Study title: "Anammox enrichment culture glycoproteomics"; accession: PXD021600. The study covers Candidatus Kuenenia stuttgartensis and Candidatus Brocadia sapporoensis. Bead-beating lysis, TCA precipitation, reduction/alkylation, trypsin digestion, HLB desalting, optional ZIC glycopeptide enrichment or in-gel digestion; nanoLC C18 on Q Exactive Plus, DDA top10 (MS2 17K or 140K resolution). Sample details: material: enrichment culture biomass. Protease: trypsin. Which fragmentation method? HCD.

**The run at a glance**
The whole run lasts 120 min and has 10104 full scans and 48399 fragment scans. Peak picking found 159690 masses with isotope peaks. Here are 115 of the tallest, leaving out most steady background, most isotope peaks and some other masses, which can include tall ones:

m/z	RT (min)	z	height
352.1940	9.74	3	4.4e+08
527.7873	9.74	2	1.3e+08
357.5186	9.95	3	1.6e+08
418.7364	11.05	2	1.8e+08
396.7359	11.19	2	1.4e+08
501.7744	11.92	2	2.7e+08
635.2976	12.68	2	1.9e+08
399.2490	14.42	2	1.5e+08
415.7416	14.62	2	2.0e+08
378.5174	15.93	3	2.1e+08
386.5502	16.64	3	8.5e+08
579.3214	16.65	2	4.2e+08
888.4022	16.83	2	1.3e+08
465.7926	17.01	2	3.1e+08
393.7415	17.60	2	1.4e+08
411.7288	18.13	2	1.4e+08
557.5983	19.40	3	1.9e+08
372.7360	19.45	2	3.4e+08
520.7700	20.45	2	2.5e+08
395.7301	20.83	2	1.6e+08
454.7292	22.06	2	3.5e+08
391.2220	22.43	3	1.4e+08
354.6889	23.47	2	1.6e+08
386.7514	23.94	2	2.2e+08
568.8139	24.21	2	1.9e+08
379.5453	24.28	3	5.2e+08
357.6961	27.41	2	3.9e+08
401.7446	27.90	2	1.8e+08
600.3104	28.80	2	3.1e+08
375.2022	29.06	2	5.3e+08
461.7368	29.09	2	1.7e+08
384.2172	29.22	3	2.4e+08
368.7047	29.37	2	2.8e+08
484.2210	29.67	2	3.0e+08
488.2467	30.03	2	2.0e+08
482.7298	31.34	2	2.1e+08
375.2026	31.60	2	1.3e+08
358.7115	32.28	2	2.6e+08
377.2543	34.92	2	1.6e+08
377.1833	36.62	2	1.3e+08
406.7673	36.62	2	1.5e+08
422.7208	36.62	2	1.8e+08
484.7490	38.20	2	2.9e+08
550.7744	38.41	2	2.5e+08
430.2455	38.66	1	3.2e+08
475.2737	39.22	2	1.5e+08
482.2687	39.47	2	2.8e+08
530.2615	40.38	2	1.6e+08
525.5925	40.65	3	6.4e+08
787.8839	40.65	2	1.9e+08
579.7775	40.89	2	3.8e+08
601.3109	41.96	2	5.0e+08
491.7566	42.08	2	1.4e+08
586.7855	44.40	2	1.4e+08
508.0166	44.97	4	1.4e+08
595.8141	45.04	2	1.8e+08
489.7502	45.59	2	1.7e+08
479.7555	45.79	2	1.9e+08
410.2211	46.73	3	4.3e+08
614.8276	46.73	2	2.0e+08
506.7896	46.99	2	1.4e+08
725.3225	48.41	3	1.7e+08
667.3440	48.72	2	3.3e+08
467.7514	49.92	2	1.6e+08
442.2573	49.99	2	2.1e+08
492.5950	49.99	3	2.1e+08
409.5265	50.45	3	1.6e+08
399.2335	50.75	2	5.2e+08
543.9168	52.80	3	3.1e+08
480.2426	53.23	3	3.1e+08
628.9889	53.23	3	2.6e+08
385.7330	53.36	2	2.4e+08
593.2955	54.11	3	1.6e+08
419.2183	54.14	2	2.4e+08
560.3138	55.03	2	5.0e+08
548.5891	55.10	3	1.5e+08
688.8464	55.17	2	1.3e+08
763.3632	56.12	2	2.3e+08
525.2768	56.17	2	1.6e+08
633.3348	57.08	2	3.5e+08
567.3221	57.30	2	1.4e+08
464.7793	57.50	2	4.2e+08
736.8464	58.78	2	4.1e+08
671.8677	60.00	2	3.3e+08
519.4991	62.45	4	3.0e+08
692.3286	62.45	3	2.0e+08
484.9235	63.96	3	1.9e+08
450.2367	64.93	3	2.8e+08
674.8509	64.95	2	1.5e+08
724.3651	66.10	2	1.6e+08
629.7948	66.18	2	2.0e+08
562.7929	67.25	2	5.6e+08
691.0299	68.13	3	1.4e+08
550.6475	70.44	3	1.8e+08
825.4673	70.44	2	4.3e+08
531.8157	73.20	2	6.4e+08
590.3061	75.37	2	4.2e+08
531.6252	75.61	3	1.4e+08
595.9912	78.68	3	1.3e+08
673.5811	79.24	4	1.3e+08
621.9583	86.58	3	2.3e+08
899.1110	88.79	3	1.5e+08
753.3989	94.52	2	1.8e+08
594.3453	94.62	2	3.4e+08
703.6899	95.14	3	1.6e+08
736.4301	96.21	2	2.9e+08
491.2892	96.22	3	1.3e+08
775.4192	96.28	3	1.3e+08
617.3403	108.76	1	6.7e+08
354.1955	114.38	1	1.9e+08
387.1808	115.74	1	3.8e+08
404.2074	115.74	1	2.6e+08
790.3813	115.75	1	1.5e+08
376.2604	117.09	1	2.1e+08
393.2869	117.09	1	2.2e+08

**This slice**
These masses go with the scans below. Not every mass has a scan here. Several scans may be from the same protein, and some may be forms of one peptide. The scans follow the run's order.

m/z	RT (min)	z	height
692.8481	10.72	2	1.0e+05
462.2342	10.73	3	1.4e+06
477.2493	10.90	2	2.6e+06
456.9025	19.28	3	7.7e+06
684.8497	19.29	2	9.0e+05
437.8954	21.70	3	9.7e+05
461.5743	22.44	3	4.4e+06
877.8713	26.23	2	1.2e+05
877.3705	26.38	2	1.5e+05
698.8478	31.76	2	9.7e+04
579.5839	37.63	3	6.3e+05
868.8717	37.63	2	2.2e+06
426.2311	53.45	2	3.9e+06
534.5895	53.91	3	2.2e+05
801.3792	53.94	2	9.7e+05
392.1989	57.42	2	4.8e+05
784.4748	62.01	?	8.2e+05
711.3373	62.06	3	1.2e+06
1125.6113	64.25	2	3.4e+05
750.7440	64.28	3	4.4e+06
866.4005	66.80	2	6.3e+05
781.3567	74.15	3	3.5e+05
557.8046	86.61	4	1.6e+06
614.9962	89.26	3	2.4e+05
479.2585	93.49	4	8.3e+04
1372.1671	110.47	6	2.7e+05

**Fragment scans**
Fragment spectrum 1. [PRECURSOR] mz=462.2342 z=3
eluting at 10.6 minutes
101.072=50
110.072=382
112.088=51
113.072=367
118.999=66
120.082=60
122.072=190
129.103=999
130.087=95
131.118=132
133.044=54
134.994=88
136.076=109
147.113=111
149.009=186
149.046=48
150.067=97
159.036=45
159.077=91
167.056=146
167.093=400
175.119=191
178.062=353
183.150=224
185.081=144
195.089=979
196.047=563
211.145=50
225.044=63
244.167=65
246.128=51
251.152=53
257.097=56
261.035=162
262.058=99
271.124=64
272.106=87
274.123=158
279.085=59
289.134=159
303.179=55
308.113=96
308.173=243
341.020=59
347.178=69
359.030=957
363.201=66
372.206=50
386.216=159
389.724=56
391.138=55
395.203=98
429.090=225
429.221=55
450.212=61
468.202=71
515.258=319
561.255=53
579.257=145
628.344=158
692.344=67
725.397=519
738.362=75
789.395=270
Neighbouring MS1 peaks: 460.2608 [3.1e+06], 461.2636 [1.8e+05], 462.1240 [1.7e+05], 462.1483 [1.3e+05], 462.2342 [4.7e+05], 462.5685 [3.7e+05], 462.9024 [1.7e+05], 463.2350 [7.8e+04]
Suggested sequence: GHLC(cam)KPIEM(ox)QR
Confidence in the match: 0.99
Protein: Uncharacterized protein (KsCSTR_32730, Q1Q4L1, Kuenenia stuttgartiensis)
Labelled peaks: 175.12 [y1], 303.18 [y2], 450.21 [y3], 579.26 [y4], 692.34 [y5], 789.40 [y6], 395.20 [y6^2], 195.09 [b2], 308.17 [b3], 468.20 [b4], 347.18 [b6^2], 386.22 [y3-64], 515.26 [y4-64], 628.34 [y5-64], 725.40 [y6-64], 363.20 [y6-64^2], 167.09 [a2], 101.07 [immonium Q], 110.07 [immonium H], 112.09 [immonium R-17], 133.04 [immonium C(cam)]

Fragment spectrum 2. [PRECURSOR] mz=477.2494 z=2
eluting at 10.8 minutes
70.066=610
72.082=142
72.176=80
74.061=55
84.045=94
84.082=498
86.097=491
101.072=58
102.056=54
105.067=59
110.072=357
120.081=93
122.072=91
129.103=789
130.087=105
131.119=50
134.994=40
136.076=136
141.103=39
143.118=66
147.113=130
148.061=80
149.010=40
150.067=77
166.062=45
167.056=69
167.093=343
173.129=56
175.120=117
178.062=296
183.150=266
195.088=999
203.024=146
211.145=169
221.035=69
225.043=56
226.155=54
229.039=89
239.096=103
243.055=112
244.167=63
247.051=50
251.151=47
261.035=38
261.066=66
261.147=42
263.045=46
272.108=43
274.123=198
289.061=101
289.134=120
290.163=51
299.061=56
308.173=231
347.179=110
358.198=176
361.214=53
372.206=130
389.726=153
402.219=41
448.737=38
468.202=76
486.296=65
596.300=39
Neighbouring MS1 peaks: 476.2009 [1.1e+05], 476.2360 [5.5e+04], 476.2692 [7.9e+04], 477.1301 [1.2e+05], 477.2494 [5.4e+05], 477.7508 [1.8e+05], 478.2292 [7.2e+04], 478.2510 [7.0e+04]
Compared with scan 1, this peptide measures about 431.20 Da lighter. Shared peaks include that scan's b2, b3, b4 and b6^2. Moved by the same mass: scan 1's y4 to 148.06 (y1 here), y5 to 261.15 (y2 here), y6 to 358.20 (y3 here).
Suggested sequence: GHLC(cam)KPIE
Confidence in the match: 0.99
Protein: Uncharacterized protein (KsCSTR_32730, Q1Q4L1, Kuenenia stuttgartiensis)
Labelled peaks: 148.06 [y1], 261.15 [y2], 358.20 [y3], 486.30 [y4], 448.74 [y7^2], 195.09 [b2], 308.17 [b3], 468.20 [b4], 596.30 [b5], 347.18 [b6^2], 290.16 [b3-18], 167.09 [a2], 183.15 [internal-PI-28], 211.15 [internal-PI], 226.16 [internal-KP], 251.15 [internal-HL], 274.12 [internal-LC(cam)], 289.13 [internal-C(cam)K], 402.22 [internal-LC(cam)K], 70.07 [immonium P], 84.05 [immonium E-18], 84.08 [immonium K-17], 86.10 [immonium L/I], 102.06 [immonium E], 110.07 [immonium H]

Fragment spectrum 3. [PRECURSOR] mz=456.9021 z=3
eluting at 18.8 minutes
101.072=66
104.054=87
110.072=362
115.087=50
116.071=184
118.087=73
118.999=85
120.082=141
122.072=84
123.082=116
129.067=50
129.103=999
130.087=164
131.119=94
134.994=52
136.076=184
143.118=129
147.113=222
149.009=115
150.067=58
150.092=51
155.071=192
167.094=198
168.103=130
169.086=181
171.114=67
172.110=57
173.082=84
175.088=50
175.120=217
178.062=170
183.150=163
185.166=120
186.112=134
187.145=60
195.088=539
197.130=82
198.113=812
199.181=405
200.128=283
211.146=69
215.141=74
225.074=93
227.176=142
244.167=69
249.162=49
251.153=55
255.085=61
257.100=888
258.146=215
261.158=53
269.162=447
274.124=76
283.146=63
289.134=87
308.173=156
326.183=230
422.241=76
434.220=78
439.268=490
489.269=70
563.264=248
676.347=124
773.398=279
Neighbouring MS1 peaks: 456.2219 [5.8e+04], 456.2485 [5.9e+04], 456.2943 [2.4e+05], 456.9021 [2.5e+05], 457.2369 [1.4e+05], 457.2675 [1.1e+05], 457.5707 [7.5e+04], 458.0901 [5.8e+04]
Against scan 1, the neutral mass is about 16.00 Da lighter. Recurring here: that scan's b2, b3 and y1. Moved by the same mass: that scan's y3 to 434.22, y4 to 563.26, y5 to 676.35, y6 to 773.40.
Suggested sequence: GHLC(cam)KPIEMQR
Confidence in the match: 0.99
Protein: Uncharacterized protein (KsCSTR_32730, Q1Q4L1, Kuenenia stuttgartiensis)
Labelled peaks: 175.12 [y1], 434.22 [y3], 563.26 [y4], 676.35 [y5], 773.40 [y6], 195.09 [b2], 308.17 [b3], 167.09 [a2], 101.07 [immonium Q], 104.05 [immonium M], 110.07 [immonium H]

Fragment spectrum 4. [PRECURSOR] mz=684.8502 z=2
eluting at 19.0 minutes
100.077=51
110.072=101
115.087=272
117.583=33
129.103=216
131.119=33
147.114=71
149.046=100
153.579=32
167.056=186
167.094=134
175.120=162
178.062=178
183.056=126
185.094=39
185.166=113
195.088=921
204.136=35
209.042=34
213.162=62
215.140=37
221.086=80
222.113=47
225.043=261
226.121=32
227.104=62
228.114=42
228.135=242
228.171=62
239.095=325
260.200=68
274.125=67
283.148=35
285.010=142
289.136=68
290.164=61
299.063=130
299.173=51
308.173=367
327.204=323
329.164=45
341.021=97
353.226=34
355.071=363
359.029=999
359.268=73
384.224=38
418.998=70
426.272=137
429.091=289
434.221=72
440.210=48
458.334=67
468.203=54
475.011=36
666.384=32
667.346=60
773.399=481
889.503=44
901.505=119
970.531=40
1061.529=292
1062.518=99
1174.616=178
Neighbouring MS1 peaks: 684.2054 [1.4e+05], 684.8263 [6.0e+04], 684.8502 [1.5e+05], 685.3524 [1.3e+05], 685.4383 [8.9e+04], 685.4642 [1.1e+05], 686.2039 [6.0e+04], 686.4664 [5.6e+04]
The same neutral mass as scan 3, in a different charge state and at about the same time. Recurring here: that scan's b2, b3, y1, y3 and y6.
Suggested sequence: GHLC(cam)KPIEMQR
Confidence in the match: 0.99
Protein: Uncharacterized protein (KsCSTR_32730, Q1Q4L1, Kuenenia stuttgartiensis)
Labelled peaks: 175.12 [y1], 434.22 [y3], 773.40 [y6], 901.51 [y7], 1061.53 [y8], 1174.62 [y9], 195.09 [b2], 308.17 [b3], 468.20 [b4], 290.16 [b3-18], 167.09 [a2], 440.21 [a4], 110.07 [immonium H]

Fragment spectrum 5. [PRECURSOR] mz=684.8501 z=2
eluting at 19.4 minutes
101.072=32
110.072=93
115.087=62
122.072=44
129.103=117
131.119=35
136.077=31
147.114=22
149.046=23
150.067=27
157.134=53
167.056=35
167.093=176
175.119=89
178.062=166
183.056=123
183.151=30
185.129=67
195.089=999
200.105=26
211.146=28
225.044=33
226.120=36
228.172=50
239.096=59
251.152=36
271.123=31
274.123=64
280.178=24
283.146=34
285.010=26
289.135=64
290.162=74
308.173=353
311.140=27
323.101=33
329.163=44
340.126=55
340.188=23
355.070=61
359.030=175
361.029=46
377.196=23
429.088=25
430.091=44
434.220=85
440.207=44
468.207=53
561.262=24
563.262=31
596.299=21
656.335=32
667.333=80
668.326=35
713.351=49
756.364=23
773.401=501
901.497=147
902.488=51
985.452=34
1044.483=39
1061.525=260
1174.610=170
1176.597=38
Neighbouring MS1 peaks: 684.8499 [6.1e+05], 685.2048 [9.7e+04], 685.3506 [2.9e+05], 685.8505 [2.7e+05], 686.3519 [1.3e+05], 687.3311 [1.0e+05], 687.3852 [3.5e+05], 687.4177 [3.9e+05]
Same precursor as scan 4 and at about the same time. Shared peaks include scan 4's b3, b4, y1, y3, y6, y7, y8 and y9.
Suggested sequence: GHLC(cam)KPIEMQR
Confidence in the match: 0.99
Protein: Uncharacterized protein (KsCSTR_32730, Q1Q4L1, Kuenenia stuttgartiensis)
Labelled peaks: 175.12 [y1], 434.22 [y3], 563.26 [y4], 773.40 [y6], 901.50 [y7], 1061.53 [y8], 1174.61 [y9], 656.34 [y10^2], 195.09 [b2], 308.17 [b3], 468.21 [b4], 596.30 [b5], 290.16 [b3-18], 167.09 [a2], 280.18 [a3], 440.21 [a4], 183.15 [internal-PI-28], 211.15 [internal-PI], 251.15 [internal-HL], 274.12 [internal-LC(cam)], 289.14 [internal-C(cam)K], 340.19 [internal-PIE], 101.07 [immonium Q], 110.07 [immonium H]

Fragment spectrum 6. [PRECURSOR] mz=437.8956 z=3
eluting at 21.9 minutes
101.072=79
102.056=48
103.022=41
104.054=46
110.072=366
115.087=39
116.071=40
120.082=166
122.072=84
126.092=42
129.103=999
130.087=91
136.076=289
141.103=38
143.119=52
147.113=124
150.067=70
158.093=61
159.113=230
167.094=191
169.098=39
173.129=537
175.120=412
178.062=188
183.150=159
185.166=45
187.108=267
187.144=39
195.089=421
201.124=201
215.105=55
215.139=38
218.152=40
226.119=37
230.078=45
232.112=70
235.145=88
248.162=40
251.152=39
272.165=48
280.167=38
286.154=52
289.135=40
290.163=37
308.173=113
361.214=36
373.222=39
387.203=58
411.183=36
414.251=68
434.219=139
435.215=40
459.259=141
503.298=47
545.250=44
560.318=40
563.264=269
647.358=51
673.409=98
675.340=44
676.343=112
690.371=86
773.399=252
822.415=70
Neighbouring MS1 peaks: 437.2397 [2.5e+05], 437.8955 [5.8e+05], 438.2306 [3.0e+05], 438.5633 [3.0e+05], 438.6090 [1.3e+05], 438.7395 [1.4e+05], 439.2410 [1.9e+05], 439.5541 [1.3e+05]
Against scan 3, this peptide measures about 57.02 Da lighter. The peaks in common include scan 3's b2, b3, y1, y3, y4, y5 and y6.
Suggested sequence: GHLCKPIEMQR
Confidence in the match: 0.99
Protein: Uncharacterized protein (KsCSTR_32730, Q1Q4L1, Kuenenia stuttgartiensis)
Labelled peaks: 175.12 [y1], 434.22 [y3], 563.26 [y4], 676.34 [y5], 773.40 [y6], 387.20 [y6^2], 195.09 [b2], 308.17 [b3], 411.18 [b4], 158.09 [y1-17], 286.15 [y2-17], 545.25 [y4-18], 290.16 [b3-18], 167.09 [a2], 101.07 [immonium Q], 102.06 [immonium E], 104.05 [immonium M], 110.07 [immonium H]

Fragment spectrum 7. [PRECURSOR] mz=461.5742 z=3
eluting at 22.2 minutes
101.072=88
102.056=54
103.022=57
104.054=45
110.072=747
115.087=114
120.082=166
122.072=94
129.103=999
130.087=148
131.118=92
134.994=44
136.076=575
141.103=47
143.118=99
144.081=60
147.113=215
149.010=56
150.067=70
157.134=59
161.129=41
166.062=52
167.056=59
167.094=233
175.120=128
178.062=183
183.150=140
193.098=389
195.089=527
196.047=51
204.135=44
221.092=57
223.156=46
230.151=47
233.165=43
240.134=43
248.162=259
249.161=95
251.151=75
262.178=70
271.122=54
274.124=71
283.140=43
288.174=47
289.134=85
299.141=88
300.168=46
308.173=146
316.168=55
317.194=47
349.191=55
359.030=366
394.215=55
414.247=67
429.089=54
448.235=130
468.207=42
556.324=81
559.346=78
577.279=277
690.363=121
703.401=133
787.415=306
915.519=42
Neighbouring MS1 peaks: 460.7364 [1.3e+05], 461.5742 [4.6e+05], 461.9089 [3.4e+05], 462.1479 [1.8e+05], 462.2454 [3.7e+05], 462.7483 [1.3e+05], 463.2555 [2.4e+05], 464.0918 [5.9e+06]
Suggested sequence: GHLC(cam)KPIEMQR(me)
Confidence in the match: 0.35
Protein: Uncharacterized protein (KsCSTR_32730, Q1Q4L1, Kuenenia stuttgartiensis), if the peptide is right
Labelled peaks: 317.19 [y2], 448.24 [y3], 577.28 [y4], 690.36 [y5], 787.42 [y6], 394.22 [y6^2], 915.52 [y7], 195.09 [b2], 308.17 [b3], 468.21 [b4], 300.17 [y2-17], 167.09 [a2], 101.07 [immonium Q], 102.06 [immonium E], 104.05 [immonium M], 110.07 [immonium H]

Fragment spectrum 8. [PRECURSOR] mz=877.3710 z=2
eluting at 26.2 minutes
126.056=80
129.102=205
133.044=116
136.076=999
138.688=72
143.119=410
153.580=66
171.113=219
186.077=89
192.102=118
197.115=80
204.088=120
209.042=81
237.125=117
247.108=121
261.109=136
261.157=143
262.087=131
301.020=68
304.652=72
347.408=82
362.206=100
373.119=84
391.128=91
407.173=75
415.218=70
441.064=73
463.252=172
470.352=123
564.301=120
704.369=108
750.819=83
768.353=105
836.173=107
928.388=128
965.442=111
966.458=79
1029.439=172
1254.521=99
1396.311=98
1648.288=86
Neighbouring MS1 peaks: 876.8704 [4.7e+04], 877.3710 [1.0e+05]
Suggested sequence: AVYTC(cam)ETC(cam)GM(ox)TTTNK as its M+1 isotope
Confidence in the match: 0.99
Protein: Uncharacterized protein (KsCSTR_32730, Q1Q4L1, Kuenenia stuttgartiensis)
Labelled peaks: 261.16 [y2], 362.21 [y3], 463.25 [y4], 564.30 [y5], 768.35 [y7], 928.39 [y8], 1029.44 [y9], 171.11 [b2], 129.10 [y1-18], 965.44 [y9-64], 143.12 [a2], 262.09 [internal-TC(cam)], 373.12 [internal-TC(cam)E-18], 391.13 [internal-TC(cam)E], 133.04 [immonium C(cam)], 136.08 [immonium Y]

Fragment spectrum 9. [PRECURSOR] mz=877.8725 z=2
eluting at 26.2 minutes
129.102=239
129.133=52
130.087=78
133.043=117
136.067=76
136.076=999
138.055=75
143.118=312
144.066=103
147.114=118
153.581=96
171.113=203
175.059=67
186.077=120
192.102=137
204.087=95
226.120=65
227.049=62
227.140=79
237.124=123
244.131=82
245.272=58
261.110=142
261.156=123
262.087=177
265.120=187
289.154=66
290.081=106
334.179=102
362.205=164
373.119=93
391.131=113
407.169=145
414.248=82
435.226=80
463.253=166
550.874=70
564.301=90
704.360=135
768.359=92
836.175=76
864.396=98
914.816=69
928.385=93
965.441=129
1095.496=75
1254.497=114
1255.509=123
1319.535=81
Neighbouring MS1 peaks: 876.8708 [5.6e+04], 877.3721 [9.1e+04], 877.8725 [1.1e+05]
Suggested sequence: AVYTC(cam)ETC(cam)GM(ox)TTTNK as its M+2 isotope
Confidence in the match: 0.99
Protein: Uncharacterized protein (KsCSTR_32730, Q1Q4L1, Kuenenia stuttgartiensis)
Labelled peaks: 147.11 [y1], 261.16 [y2], 362.21 [y3], 463.25 [y4], 564.30 [y5], 768.36 [y7], 928.39 [y8], 171.11 [b2], 334.18 [b3], 435.23 [b4], 129.10 [y1-18], 130.09 [y1-17], 244.13 [y2-17], 704.36 [y7-64], 864.40 [y8-64], 965.44 [y9-64], 143.12 [a2], 237.12 [internal-YT-28], 262.09 [internal-TC(cam)], 265.12 [internal-YT], 290.08 [internal-C(cam)E], 373.12 [internal-TC(cam)E-18], 391.13 [internal-TC(cam)E], 133.04 [immonium C(cam)], 136.08 [immonium Y]

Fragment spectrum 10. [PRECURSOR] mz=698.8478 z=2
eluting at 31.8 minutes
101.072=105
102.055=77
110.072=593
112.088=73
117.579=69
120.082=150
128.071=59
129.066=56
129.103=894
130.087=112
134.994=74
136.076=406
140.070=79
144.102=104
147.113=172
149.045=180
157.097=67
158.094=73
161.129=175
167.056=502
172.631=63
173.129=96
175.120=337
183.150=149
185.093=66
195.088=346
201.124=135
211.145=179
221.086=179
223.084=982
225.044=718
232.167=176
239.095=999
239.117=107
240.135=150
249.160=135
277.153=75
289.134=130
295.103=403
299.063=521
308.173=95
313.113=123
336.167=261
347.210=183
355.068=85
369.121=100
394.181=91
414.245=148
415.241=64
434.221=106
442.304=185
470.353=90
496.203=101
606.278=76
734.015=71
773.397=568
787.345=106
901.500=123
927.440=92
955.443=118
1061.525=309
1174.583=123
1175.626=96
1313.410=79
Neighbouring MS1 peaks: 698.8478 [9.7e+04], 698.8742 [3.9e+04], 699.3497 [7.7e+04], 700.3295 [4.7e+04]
Against scan 4, this peptide measures about 28.00 Da heavier. Shared peaks include scan 4's y1, y3, y6, y7 and y8. Moved by the same mass: that scan's b2 to 223.08, b3 to 336.17, b4 to 496.20.
Suggested sequence: (fo)-GHLC(cam)KPIEMQR
Confidence in the match: 0.80
Protein: Uncharacterized protein (KsCSTR_32730, Q1Q4L1, Kuenenia stuttgartiensis), if the peptide is right
Labelled peaks: 175.12 [y1], 434.22 [y3], 773.40 [y6], 901.50 [y7], 1061.53 [y8], 223.08 [b2], 336.17 [b3], 496.20 [b4], 158.09 [y1-17], 606.28 [b5-18], 195.09 [a2], 308.17 [a3], 101.07 [immonium Q], 102.06 [immonium E], 110.07 [immonium H], 112.09 [immonium R-17]

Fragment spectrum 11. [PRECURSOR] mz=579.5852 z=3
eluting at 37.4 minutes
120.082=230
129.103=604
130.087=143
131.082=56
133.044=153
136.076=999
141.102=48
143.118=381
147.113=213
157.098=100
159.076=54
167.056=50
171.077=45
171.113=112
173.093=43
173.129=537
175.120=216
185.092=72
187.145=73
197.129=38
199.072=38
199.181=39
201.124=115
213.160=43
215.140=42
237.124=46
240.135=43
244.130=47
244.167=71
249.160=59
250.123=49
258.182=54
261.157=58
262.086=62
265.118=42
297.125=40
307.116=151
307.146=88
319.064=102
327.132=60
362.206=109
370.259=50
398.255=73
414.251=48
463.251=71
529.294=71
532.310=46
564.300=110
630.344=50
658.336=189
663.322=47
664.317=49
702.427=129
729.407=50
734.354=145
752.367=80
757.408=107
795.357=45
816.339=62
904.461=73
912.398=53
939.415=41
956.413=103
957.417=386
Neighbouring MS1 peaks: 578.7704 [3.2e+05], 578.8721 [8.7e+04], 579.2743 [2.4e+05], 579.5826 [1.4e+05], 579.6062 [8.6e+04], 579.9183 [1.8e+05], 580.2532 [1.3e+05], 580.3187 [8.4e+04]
Suggested sequence: AVYTC(cam)ETC(cam)GMTTTNK
Confidence in the match: 0.99
Protein: Uncharacterized protein (KsCSTR_32730, Q1Q4L1, Kuenenia stuttgartiensis)
Labelled peaks: 147.11 [y1], 261.16 [y2], 131.08 [y2^2], 362.21 [y3], 463.25 [y4], 564.30 [y5], 752.37 [y7], 912.40 [y8], 171.11 [b2], 129.10 [y1-18], 130.09 [y1-17], 244.13 [y2-17], 173.09 [y3-17^2], 734.35 [y7-18], 143.12 [a2], 133.04 [immonium C(cam)], 136.08 [immonium Y]

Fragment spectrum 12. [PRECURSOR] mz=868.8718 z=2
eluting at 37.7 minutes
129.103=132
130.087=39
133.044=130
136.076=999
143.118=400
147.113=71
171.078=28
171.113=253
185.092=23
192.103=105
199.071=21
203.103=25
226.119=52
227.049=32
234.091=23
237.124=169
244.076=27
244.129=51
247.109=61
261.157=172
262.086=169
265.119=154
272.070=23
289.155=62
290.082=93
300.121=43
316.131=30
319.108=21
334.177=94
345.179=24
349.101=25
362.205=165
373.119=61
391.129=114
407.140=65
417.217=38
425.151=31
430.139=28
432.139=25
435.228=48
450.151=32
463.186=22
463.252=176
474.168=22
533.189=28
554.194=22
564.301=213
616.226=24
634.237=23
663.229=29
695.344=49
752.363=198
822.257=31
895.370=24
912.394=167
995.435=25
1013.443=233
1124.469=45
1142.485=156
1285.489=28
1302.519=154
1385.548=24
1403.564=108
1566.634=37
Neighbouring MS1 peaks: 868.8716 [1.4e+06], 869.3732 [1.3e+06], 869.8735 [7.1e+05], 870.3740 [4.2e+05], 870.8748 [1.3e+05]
The same neutral mass as scan 11, at another charge and at about the same time. Shared peaks include scan 11's b2, y1, y2, y3, y4, y5, y7 and y8.
Suggested sequence: AVYTC(cam)ETC(cam)GMTTTNK
Confidence in the match: 0.99
Protein: Uncharacterized protein (KsCSTR_32730, Q1Q4L1, Kuenenia stuttgartiensis)
Labelled peaks: 147.11 [y1], 261.16 [y2], 362.21 [y3], 463.25 [y4], 564.30 [y5], 695.34 [y6], 752.36 [y7], 912.39 [y8], 1013.44 [y9], 1142.49 [y10], 1302.52 [y11], 1403.56 [y12], 1566.63 [y13], 171.11 [b2], 334.18 [b3], 435.23 [b4], 129.10 [y1-18], 130.09 [y1-17], 244.13 [y2-17], 345.18 [y3-17], 895.37 [y8-17], 995.44 [y9-18], 1124.47 [y10-18], 1285.49 [y11-17], 1385.55 [y12-18], 417.22 [b4-18], 143.12 [a2], 185.09 [internal-TT-18], 203.10 [internal-TT], 234.09 [internal-TC(cam)-28], 237.12 [internal-YT-28], 244.08 [internal-TC(cam)-18], 247.11 [internal-YT-18], 262.09 [internal-TC(cam)], 265.12 [internal-YT], 272.07 [internal-C(cam)E-18], 290.08 [internal-C(cam)E], 319.11 [internal-TC(cam)G], 349.10 [internal-C(cam)GM], 373.12 [internal-TC(cam)E-18], 391.13 [internal-TC(cam)E], 407.14 [internal-YTC(cam)-18], 425.15 [internal-YTC(cam)], 450.15 [internal-TC(cam)GM], 554.19 [internal-YTC(cam)E], 133.04 [immonium C(cam)], 136.08 [immonium Y]

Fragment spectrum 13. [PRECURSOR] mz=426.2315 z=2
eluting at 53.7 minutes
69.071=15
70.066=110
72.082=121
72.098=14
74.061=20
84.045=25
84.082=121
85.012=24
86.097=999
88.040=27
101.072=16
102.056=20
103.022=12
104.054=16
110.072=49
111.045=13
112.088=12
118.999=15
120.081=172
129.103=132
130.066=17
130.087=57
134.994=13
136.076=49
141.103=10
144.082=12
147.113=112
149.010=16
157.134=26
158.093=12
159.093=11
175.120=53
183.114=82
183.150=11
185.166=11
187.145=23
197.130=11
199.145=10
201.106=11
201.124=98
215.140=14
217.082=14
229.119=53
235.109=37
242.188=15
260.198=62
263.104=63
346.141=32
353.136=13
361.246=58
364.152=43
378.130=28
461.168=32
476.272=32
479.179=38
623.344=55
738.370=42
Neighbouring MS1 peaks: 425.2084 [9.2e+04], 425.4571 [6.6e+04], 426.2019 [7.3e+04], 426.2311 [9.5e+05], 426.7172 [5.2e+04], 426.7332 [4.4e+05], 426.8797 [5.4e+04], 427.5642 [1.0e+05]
Suggested sequence: LDFDTLK
Confidence in the match: 0.99
Protein: Putative fructose-biphosphate aldolase (fba, Q1PYR9, Kuenenia stuttgartiensis)
Labelled peaks: 147.11 [y1], 260.20 [y2], 361.25 [y3], 476.27 [y4], 623.34 [y5], 738.37 [y6], 229.12 [b2], 129.10 [y1-18], 130.09 [y1-17], 242.19 [y2-18], 201.12 [a2], 187.15 [internal-TL-28], 197.13 [internal-TL-18], 215.14 [internal-TL], 217.08 [internal-DT], 235.11 [internal-DF-28], 263.10 [internal-DF], 346.14 [internal-FDT-18], 364.15 [internal-FDT], 378.13 [internal-DFD], 479.18 [internal-DFDT], 74.06 [immonium T], 84.08 [immonium K-17], 86.10 [immonium L/I], 88.04 [immonium D], 120.08 [immonium F]

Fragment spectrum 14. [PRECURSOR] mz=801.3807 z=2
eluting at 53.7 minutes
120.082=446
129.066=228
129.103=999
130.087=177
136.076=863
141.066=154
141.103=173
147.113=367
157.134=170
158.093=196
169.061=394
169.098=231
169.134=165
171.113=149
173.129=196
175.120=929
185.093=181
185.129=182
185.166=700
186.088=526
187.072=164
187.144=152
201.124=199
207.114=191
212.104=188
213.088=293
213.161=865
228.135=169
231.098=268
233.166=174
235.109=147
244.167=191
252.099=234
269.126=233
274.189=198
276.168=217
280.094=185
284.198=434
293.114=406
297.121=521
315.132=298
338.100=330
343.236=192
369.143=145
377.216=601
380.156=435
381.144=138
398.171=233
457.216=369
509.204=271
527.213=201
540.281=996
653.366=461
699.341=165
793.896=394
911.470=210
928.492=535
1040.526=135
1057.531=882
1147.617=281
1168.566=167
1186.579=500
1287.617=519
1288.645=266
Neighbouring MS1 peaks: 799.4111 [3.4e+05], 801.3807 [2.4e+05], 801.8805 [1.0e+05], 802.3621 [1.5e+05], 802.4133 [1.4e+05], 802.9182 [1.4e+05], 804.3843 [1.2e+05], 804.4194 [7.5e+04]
Suggested sequence: EGQTEEQFIYTTR
Confidence in the match: 0.99
Protein: Putative fructose-biphosphate aldolase (fba, Q1PYR9, Kuenenia stuttgartiensis)
Labelled peaks: 175.12 [y1], 276.17 [y2], 377.22 [y3], 540.28 [y4], 653.37 [y5], 928.49 [y7], 1057.53 [y8], 1186.58 [y9], 1287.62 [y10], 187.07 [b2], 315.13 [b3], 158.09 [y1-17], 911.47 [y7-17], 1168.57 [y9-18], 699.34 [y11-18^2], 169.06 [b2-18], 297.12 [b3-18], 398.17 [b4-18], 527.21 [b5-18], 186.09 [internal-GQ], 213.09 [internal-TE-18], 231.10 [internal-TE], 120.08 [immonium F], 136.08 [immonium Y]

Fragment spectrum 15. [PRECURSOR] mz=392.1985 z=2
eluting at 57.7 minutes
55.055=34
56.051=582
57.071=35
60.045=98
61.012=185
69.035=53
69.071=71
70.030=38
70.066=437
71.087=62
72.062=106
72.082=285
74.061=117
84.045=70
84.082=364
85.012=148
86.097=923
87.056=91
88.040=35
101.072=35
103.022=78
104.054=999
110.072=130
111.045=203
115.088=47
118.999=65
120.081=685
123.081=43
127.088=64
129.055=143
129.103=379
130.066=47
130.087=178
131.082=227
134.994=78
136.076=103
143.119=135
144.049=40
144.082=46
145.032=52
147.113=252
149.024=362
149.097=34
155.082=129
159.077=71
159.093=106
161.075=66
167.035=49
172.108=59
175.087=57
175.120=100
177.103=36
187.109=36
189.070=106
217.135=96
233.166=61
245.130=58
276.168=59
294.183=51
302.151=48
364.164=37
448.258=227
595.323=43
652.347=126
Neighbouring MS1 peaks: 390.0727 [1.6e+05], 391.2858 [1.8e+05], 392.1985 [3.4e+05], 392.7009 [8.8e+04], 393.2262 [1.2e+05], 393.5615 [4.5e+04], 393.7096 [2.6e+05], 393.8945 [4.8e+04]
Suggested sequence: MGFGPFK
Confidence in the match: 0.98
Protein: Putative fructose-biphosphate aldolase (fba, Q1PYR9, Kuenenia stuttgartiensis)
Labelled peaks: 147.11 [y1], 294.18 [y2], 448.26 [y4], 595.32 [y5], 652.35 [y6], 189.07 [b2], 129.10 [y1-18], 130.09 [y1-17], 161.08 [a2], 302.15 [internal-FGP], 70.07 [immonium P], 84.08 [immonium K-17], 104.05 [immonium M], 120.08 [immonium F]

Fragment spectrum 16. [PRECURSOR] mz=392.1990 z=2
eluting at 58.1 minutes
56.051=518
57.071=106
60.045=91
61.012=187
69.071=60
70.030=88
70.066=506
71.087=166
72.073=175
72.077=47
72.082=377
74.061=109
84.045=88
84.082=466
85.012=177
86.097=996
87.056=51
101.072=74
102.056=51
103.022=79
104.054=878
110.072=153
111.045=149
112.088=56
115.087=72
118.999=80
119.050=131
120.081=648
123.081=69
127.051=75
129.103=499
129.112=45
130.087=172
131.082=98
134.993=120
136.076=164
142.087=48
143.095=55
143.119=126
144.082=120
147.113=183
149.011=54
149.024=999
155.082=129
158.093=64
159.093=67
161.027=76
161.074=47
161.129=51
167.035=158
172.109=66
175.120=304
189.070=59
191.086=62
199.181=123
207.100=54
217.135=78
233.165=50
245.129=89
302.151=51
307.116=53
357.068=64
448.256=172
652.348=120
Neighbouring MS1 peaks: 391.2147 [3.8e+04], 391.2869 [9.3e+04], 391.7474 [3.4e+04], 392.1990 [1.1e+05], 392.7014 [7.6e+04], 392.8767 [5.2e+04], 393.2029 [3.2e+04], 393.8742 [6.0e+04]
The same precursor as scan 15 and at about the same time. The peaks in common include scan 15's b2, y1, y4 and y6.
Suggested sequence: MGFGPFK
Confidence in the match: 0.90
Protein: Putative fructose-biphosphate aldolase (fba, Q1PYR9, Kuenenia stuttgartiensis)
Labelled peaks: 147.11 [y1], 448.26 [y4], 652.35 [y6], 189.07 [b2], 129.10 [y1-18], 130.09 [y1-17], 161.07 [a2], 302.15 [internal-FGP], 70.07 [immonium P], 84.08 [immonium K-17], 104.05 [immonium M], 120.08 [immonium F]

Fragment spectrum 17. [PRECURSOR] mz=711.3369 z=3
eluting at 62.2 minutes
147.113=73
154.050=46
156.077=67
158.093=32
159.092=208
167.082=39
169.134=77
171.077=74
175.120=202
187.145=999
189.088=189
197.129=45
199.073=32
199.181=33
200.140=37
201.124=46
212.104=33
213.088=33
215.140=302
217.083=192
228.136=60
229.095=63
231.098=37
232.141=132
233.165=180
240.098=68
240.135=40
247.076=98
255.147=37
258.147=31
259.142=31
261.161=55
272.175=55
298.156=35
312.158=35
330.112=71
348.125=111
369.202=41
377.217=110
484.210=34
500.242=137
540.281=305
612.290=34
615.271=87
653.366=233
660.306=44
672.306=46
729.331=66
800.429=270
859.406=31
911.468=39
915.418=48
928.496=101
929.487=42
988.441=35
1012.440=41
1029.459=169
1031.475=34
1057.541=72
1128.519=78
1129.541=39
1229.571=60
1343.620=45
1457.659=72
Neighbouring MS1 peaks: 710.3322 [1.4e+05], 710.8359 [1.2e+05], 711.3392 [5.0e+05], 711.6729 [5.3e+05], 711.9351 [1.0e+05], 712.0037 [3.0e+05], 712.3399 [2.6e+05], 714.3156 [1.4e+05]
Relative to scan 14, this peptide measures about 530.24 Da heavier. The peaks in common include that scan's y1, y3, y4, y5, y7 and y8.
Suggested sequence: SEWKEGQTEEQFIYTTR
Confidence in the match: 0.99
Protein: Putative fructose-biphosphate aldolase (fba, Q1PYR9, Kuenenia stuttgartiensis)
Labelled peaks: 175.12 [y1], 377.22 [y3], 540.28 [y4], 653.37 [y5], 800.43 [y6], 928.50 [y7], 1057.54 [y8], 217.08 [b2], 660.31 [b5], 158.09 [y1-17], 259.14 [y2-17], 911.47 [y7-17], 199.07 [b2-18], 189.09 [a2], 159.09 [immonium W]

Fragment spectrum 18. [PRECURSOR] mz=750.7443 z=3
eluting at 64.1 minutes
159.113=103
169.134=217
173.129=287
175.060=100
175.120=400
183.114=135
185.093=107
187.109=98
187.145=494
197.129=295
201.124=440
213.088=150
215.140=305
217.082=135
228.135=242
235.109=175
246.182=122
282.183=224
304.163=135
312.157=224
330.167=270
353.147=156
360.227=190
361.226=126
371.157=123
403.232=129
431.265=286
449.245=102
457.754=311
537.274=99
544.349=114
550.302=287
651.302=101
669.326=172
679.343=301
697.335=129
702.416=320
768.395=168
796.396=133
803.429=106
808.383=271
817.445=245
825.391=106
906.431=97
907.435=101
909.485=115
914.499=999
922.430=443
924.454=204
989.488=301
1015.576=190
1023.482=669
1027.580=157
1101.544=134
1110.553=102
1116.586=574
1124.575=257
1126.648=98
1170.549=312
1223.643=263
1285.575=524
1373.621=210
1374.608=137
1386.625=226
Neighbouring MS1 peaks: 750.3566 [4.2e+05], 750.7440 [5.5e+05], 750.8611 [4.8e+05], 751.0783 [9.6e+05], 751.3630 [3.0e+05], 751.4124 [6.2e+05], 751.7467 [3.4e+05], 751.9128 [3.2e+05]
Suggested sequence: ISVQTGTSHGGVVLPDGTIANVK
Confidence in the match: 0.99
Protein: Putative fructose-biphosphate aldolase (fba, Q1PYR9, Kuenenia stuttgartiensis)
Labelled peaks: 246.18 [y2], 360.23 [y3], 431.27 [y4], 544.35 [y5], 702.42 [y7], 817.45 [y8], 914.50 [y9], 457.75 [y9^2], 1027.58 [y10], 1126.65 [y11], 201.12 [b2], 1124.58 [b12], 1223.64 [b13], 183.11 [b2-18], 282.18 [b3-18], 173.13 [a2], 371.16 [internal-PDGT]

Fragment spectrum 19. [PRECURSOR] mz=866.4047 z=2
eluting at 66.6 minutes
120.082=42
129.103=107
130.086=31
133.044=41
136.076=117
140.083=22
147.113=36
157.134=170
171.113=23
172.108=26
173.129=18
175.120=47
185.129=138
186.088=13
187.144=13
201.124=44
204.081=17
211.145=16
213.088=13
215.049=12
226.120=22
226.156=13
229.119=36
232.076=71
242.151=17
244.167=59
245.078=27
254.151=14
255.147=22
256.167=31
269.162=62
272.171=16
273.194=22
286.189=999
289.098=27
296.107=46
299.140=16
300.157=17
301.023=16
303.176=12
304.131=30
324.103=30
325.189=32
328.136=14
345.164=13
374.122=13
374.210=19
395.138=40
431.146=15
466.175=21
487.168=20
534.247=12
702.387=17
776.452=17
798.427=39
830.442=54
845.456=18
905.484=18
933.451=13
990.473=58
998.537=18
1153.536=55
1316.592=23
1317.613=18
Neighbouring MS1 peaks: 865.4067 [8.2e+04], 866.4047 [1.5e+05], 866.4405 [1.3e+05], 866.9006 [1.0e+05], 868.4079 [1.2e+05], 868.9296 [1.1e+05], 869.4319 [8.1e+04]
Suggested sequence: no confident match

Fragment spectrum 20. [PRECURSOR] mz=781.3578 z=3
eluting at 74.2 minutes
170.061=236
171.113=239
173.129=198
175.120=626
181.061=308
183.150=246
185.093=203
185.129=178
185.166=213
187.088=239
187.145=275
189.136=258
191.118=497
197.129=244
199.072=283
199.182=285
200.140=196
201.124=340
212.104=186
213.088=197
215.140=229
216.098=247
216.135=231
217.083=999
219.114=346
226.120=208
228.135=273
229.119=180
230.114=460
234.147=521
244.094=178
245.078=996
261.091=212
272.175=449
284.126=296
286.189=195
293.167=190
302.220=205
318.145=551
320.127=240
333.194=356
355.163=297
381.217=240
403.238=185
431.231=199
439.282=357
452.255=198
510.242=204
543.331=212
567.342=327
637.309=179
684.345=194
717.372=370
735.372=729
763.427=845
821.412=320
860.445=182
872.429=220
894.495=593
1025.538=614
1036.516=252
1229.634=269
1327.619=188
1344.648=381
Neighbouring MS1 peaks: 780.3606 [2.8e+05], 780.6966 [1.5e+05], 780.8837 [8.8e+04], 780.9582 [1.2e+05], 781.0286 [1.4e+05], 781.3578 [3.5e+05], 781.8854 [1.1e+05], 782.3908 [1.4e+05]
Suggested sequence: DEYGMSGAVQ(deam)HGASTLPADAFSK as its M+2 isotope
Confidence in the match: 0.50
Lower-ranked matches: DEYGMSGAVQHGASTLPADAFSK as its M+3 isotope (0.35)
The 1 Da shift has two readings: isotope or deamidation.
Protein: Putative fructose-biphosphate aldolase (fba, Q1PYR9, Kuenenia stuttgartiensis)
Labelled peaks (first sequence): 234.15 [y2], 381.22 [y3], 452.26 [y4], 735.37 [y7], 245.08 [b2], 216.14 [y2-18], 717.37 [y7-18], 217.08 [a2], 216.10 [internal-SGA], 228.14 [internal-GAV], 284.13 [internal-PAD], 355.16 [internal-PADA]

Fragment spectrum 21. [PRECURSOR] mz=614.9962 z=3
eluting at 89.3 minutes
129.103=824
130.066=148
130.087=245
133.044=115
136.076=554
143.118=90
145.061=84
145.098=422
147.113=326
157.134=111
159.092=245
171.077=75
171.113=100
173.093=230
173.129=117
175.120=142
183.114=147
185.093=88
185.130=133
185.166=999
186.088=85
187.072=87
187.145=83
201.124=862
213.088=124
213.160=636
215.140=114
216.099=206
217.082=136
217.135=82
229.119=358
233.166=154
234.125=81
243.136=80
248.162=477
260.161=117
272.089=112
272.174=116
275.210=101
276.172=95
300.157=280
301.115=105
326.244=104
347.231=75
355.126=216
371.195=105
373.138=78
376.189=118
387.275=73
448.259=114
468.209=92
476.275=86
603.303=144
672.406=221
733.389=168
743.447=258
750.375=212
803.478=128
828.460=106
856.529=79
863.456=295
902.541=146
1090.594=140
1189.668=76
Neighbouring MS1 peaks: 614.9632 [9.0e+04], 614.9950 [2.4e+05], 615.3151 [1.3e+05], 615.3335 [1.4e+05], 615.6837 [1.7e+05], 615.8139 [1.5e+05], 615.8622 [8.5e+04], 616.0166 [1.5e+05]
Suggested sequence: IGQDLEDKFDFLFKK
Confidence in the match: 0.35
Protein: Putative fructose-biphosphate aldolase (fba, Q1PYR9, Kuenenia stuttgartiensis), if the peptide is right
Labelled peaks: 147.11 [y1], 275.21 [y2], 171.11 [b2], 129.10 [y1-18], 130.09 [y1-17], 143.12 [a2]

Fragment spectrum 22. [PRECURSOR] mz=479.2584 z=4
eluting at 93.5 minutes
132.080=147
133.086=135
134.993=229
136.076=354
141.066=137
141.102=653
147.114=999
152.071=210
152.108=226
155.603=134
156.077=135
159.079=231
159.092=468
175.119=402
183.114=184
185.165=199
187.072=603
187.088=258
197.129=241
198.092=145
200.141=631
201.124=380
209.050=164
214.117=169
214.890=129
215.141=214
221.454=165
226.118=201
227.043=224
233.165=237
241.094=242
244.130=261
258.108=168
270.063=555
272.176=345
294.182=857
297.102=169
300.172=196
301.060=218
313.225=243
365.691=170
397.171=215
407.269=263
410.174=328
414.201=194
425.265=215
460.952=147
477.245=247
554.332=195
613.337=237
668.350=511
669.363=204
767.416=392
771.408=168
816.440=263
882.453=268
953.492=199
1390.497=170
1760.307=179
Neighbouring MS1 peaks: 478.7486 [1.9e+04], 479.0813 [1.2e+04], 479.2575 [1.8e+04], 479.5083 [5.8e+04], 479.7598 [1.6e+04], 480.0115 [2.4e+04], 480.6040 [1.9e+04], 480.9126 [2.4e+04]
Suggested sequence: AKIGQDLEDKFDFLFK
Confidence in the match: 0.99
Protein: Putative fructose-biphosphate aldolase (fba, Q1PYR9, Kuenenia stuttgartiensis)
Labelled peaks: 147.11 [y1], 294.18 [y2], 407.27 [y3], 554.33 [y4], 669.36 [y5], 816.44 [y6], 200.14 [b2], 313.23 [b3], 613.34 [b6], 183.11 [b2-17], 410.17 [internal-FDF], 414.20 [internal-IGQD]
Further peaks fit a co-eluting peptide: LWADADVNEHLR, charge 3, m/z 480.24; its peaks: 175.12 [y1], 300.17 [b2], 425.27 [y3], 668.35 [y5], 767.42 [y6], 882.45 [y7], 953.49 [y8]

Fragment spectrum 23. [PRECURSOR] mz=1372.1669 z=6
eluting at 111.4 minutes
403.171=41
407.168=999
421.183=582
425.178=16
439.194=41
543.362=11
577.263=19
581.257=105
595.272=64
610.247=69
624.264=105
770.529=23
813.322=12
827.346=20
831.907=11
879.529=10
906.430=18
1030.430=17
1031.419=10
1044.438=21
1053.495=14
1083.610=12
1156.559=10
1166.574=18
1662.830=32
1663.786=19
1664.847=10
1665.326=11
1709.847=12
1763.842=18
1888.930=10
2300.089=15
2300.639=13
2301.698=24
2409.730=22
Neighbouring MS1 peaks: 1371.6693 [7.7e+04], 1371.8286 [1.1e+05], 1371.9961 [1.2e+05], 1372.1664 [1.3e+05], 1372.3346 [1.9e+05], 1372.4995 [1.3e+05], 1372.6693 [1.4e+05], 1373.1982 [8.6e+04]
Suggested sequence: no reliable match

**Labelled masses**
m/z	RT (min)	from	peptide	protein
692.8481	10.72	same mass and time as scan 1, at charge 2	GHLC(cam)KPIEM(ox)QR	Uncharacterized protein (Q1Q4L1)
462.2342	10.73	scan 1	GHLC(cam)KPIEM(ox)QR	Uncharacterized protein (Q1Q4L1)
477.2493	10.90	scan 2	GHLC(cam)KPIE	Uncharacterized protein (Q1Q4L1)
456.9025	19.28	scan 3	GHLC(cam)KPIEMQR	Uncharacterized protein (Q1Q4L1)
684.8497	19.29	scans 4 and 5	GHLC(cam)KPIEMQR	Uncharacterized protein (Q1Q4L1)
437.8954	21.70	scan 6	GHLCKPIEMQR	Uncharacterized protein (Q1Q4L1)
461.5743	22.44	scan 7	GHLC(cam)KPIEMQR(me) (only a guess)	Uncharacterized protein (Q1Q4L1), if the peptide is right
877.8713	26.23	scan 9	AVYTC(cam)ETC(cam)GM(ox)TTTNK as its M+2 isotope	Uncharacterized protein (Q1Q4L1)
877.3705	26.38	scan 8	AVYTC(cam)ETC(cam)GM(ox)TTTNK as its M+1 isotope	Uncharacterized protein (Q1Q4L1)
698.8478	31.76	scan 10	(fo)-GHLC(cam)KPIEMQR (uncertain)	Uncharacterized protein (Q1Q4L1), if the peptide is right
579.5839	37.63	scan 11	AVYTC(cam)ETC(cam)GMTTTNK	Uncharacterized protein (Q1Q4L1)
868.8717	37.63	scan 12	AVYTC(cam)ETC(cam)GMTTTNK	Uncharacterized protein (Q1Q4L1)
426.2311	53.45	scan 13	LDFDTLK	fba
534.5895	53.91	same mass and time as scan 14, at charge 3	EGQTEEQFIYTTR	fba
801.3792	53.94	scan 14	EGQTEEQFIYTTR	fba
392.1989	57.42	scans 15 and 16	MGFGPFK	fba
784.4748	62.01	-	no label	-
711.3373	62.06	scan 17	SEWKEGQTEEQFIYTTR	fba
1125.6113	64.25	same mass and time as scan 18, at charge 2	ISVQTGTSHGGVVLPDGTIANVK	fba
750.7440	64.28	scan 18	ISVQTGTSHGGVVLPDGTIANVK	fba
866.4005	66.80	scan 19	no label	-
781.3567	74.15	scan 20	DEYGMSGAVQ(deam)HGASTLPADAFSK as its M+2 isotope (uncertain)	fba
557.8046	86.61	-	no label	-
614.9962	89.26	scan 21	IGQDLEDKFDFLFKK (only a guess)	fba, if the peptide is right
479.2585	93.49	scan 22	AKIGQDLEDKFDFLFK	fba
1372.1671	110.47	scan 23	no label	-

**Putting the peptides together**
- Scans 1, 2, 3, 4, 5, 6, 8, 9, 11 and 12: 3 peptides of Uncharacterized protein (KsCSTR_32730, Q1Q4L1, Kuenenia stuttgartiensis). These scans cover residues 2-27 of its 123 residues. Scans 7 and 10 may belong here too.
- Scans 13, 14, 15, 16, 17, 18, 20 and 22: 7 peptides of Putative fructose-biphosphate aldolase (fba, Q1PYR9, Kuenenia stuttgartiensis). These scans cover residues 282-311, 319-341, 384-400, 402-408 and 420-435 of its 462 residues. Scan 21 may belong here too.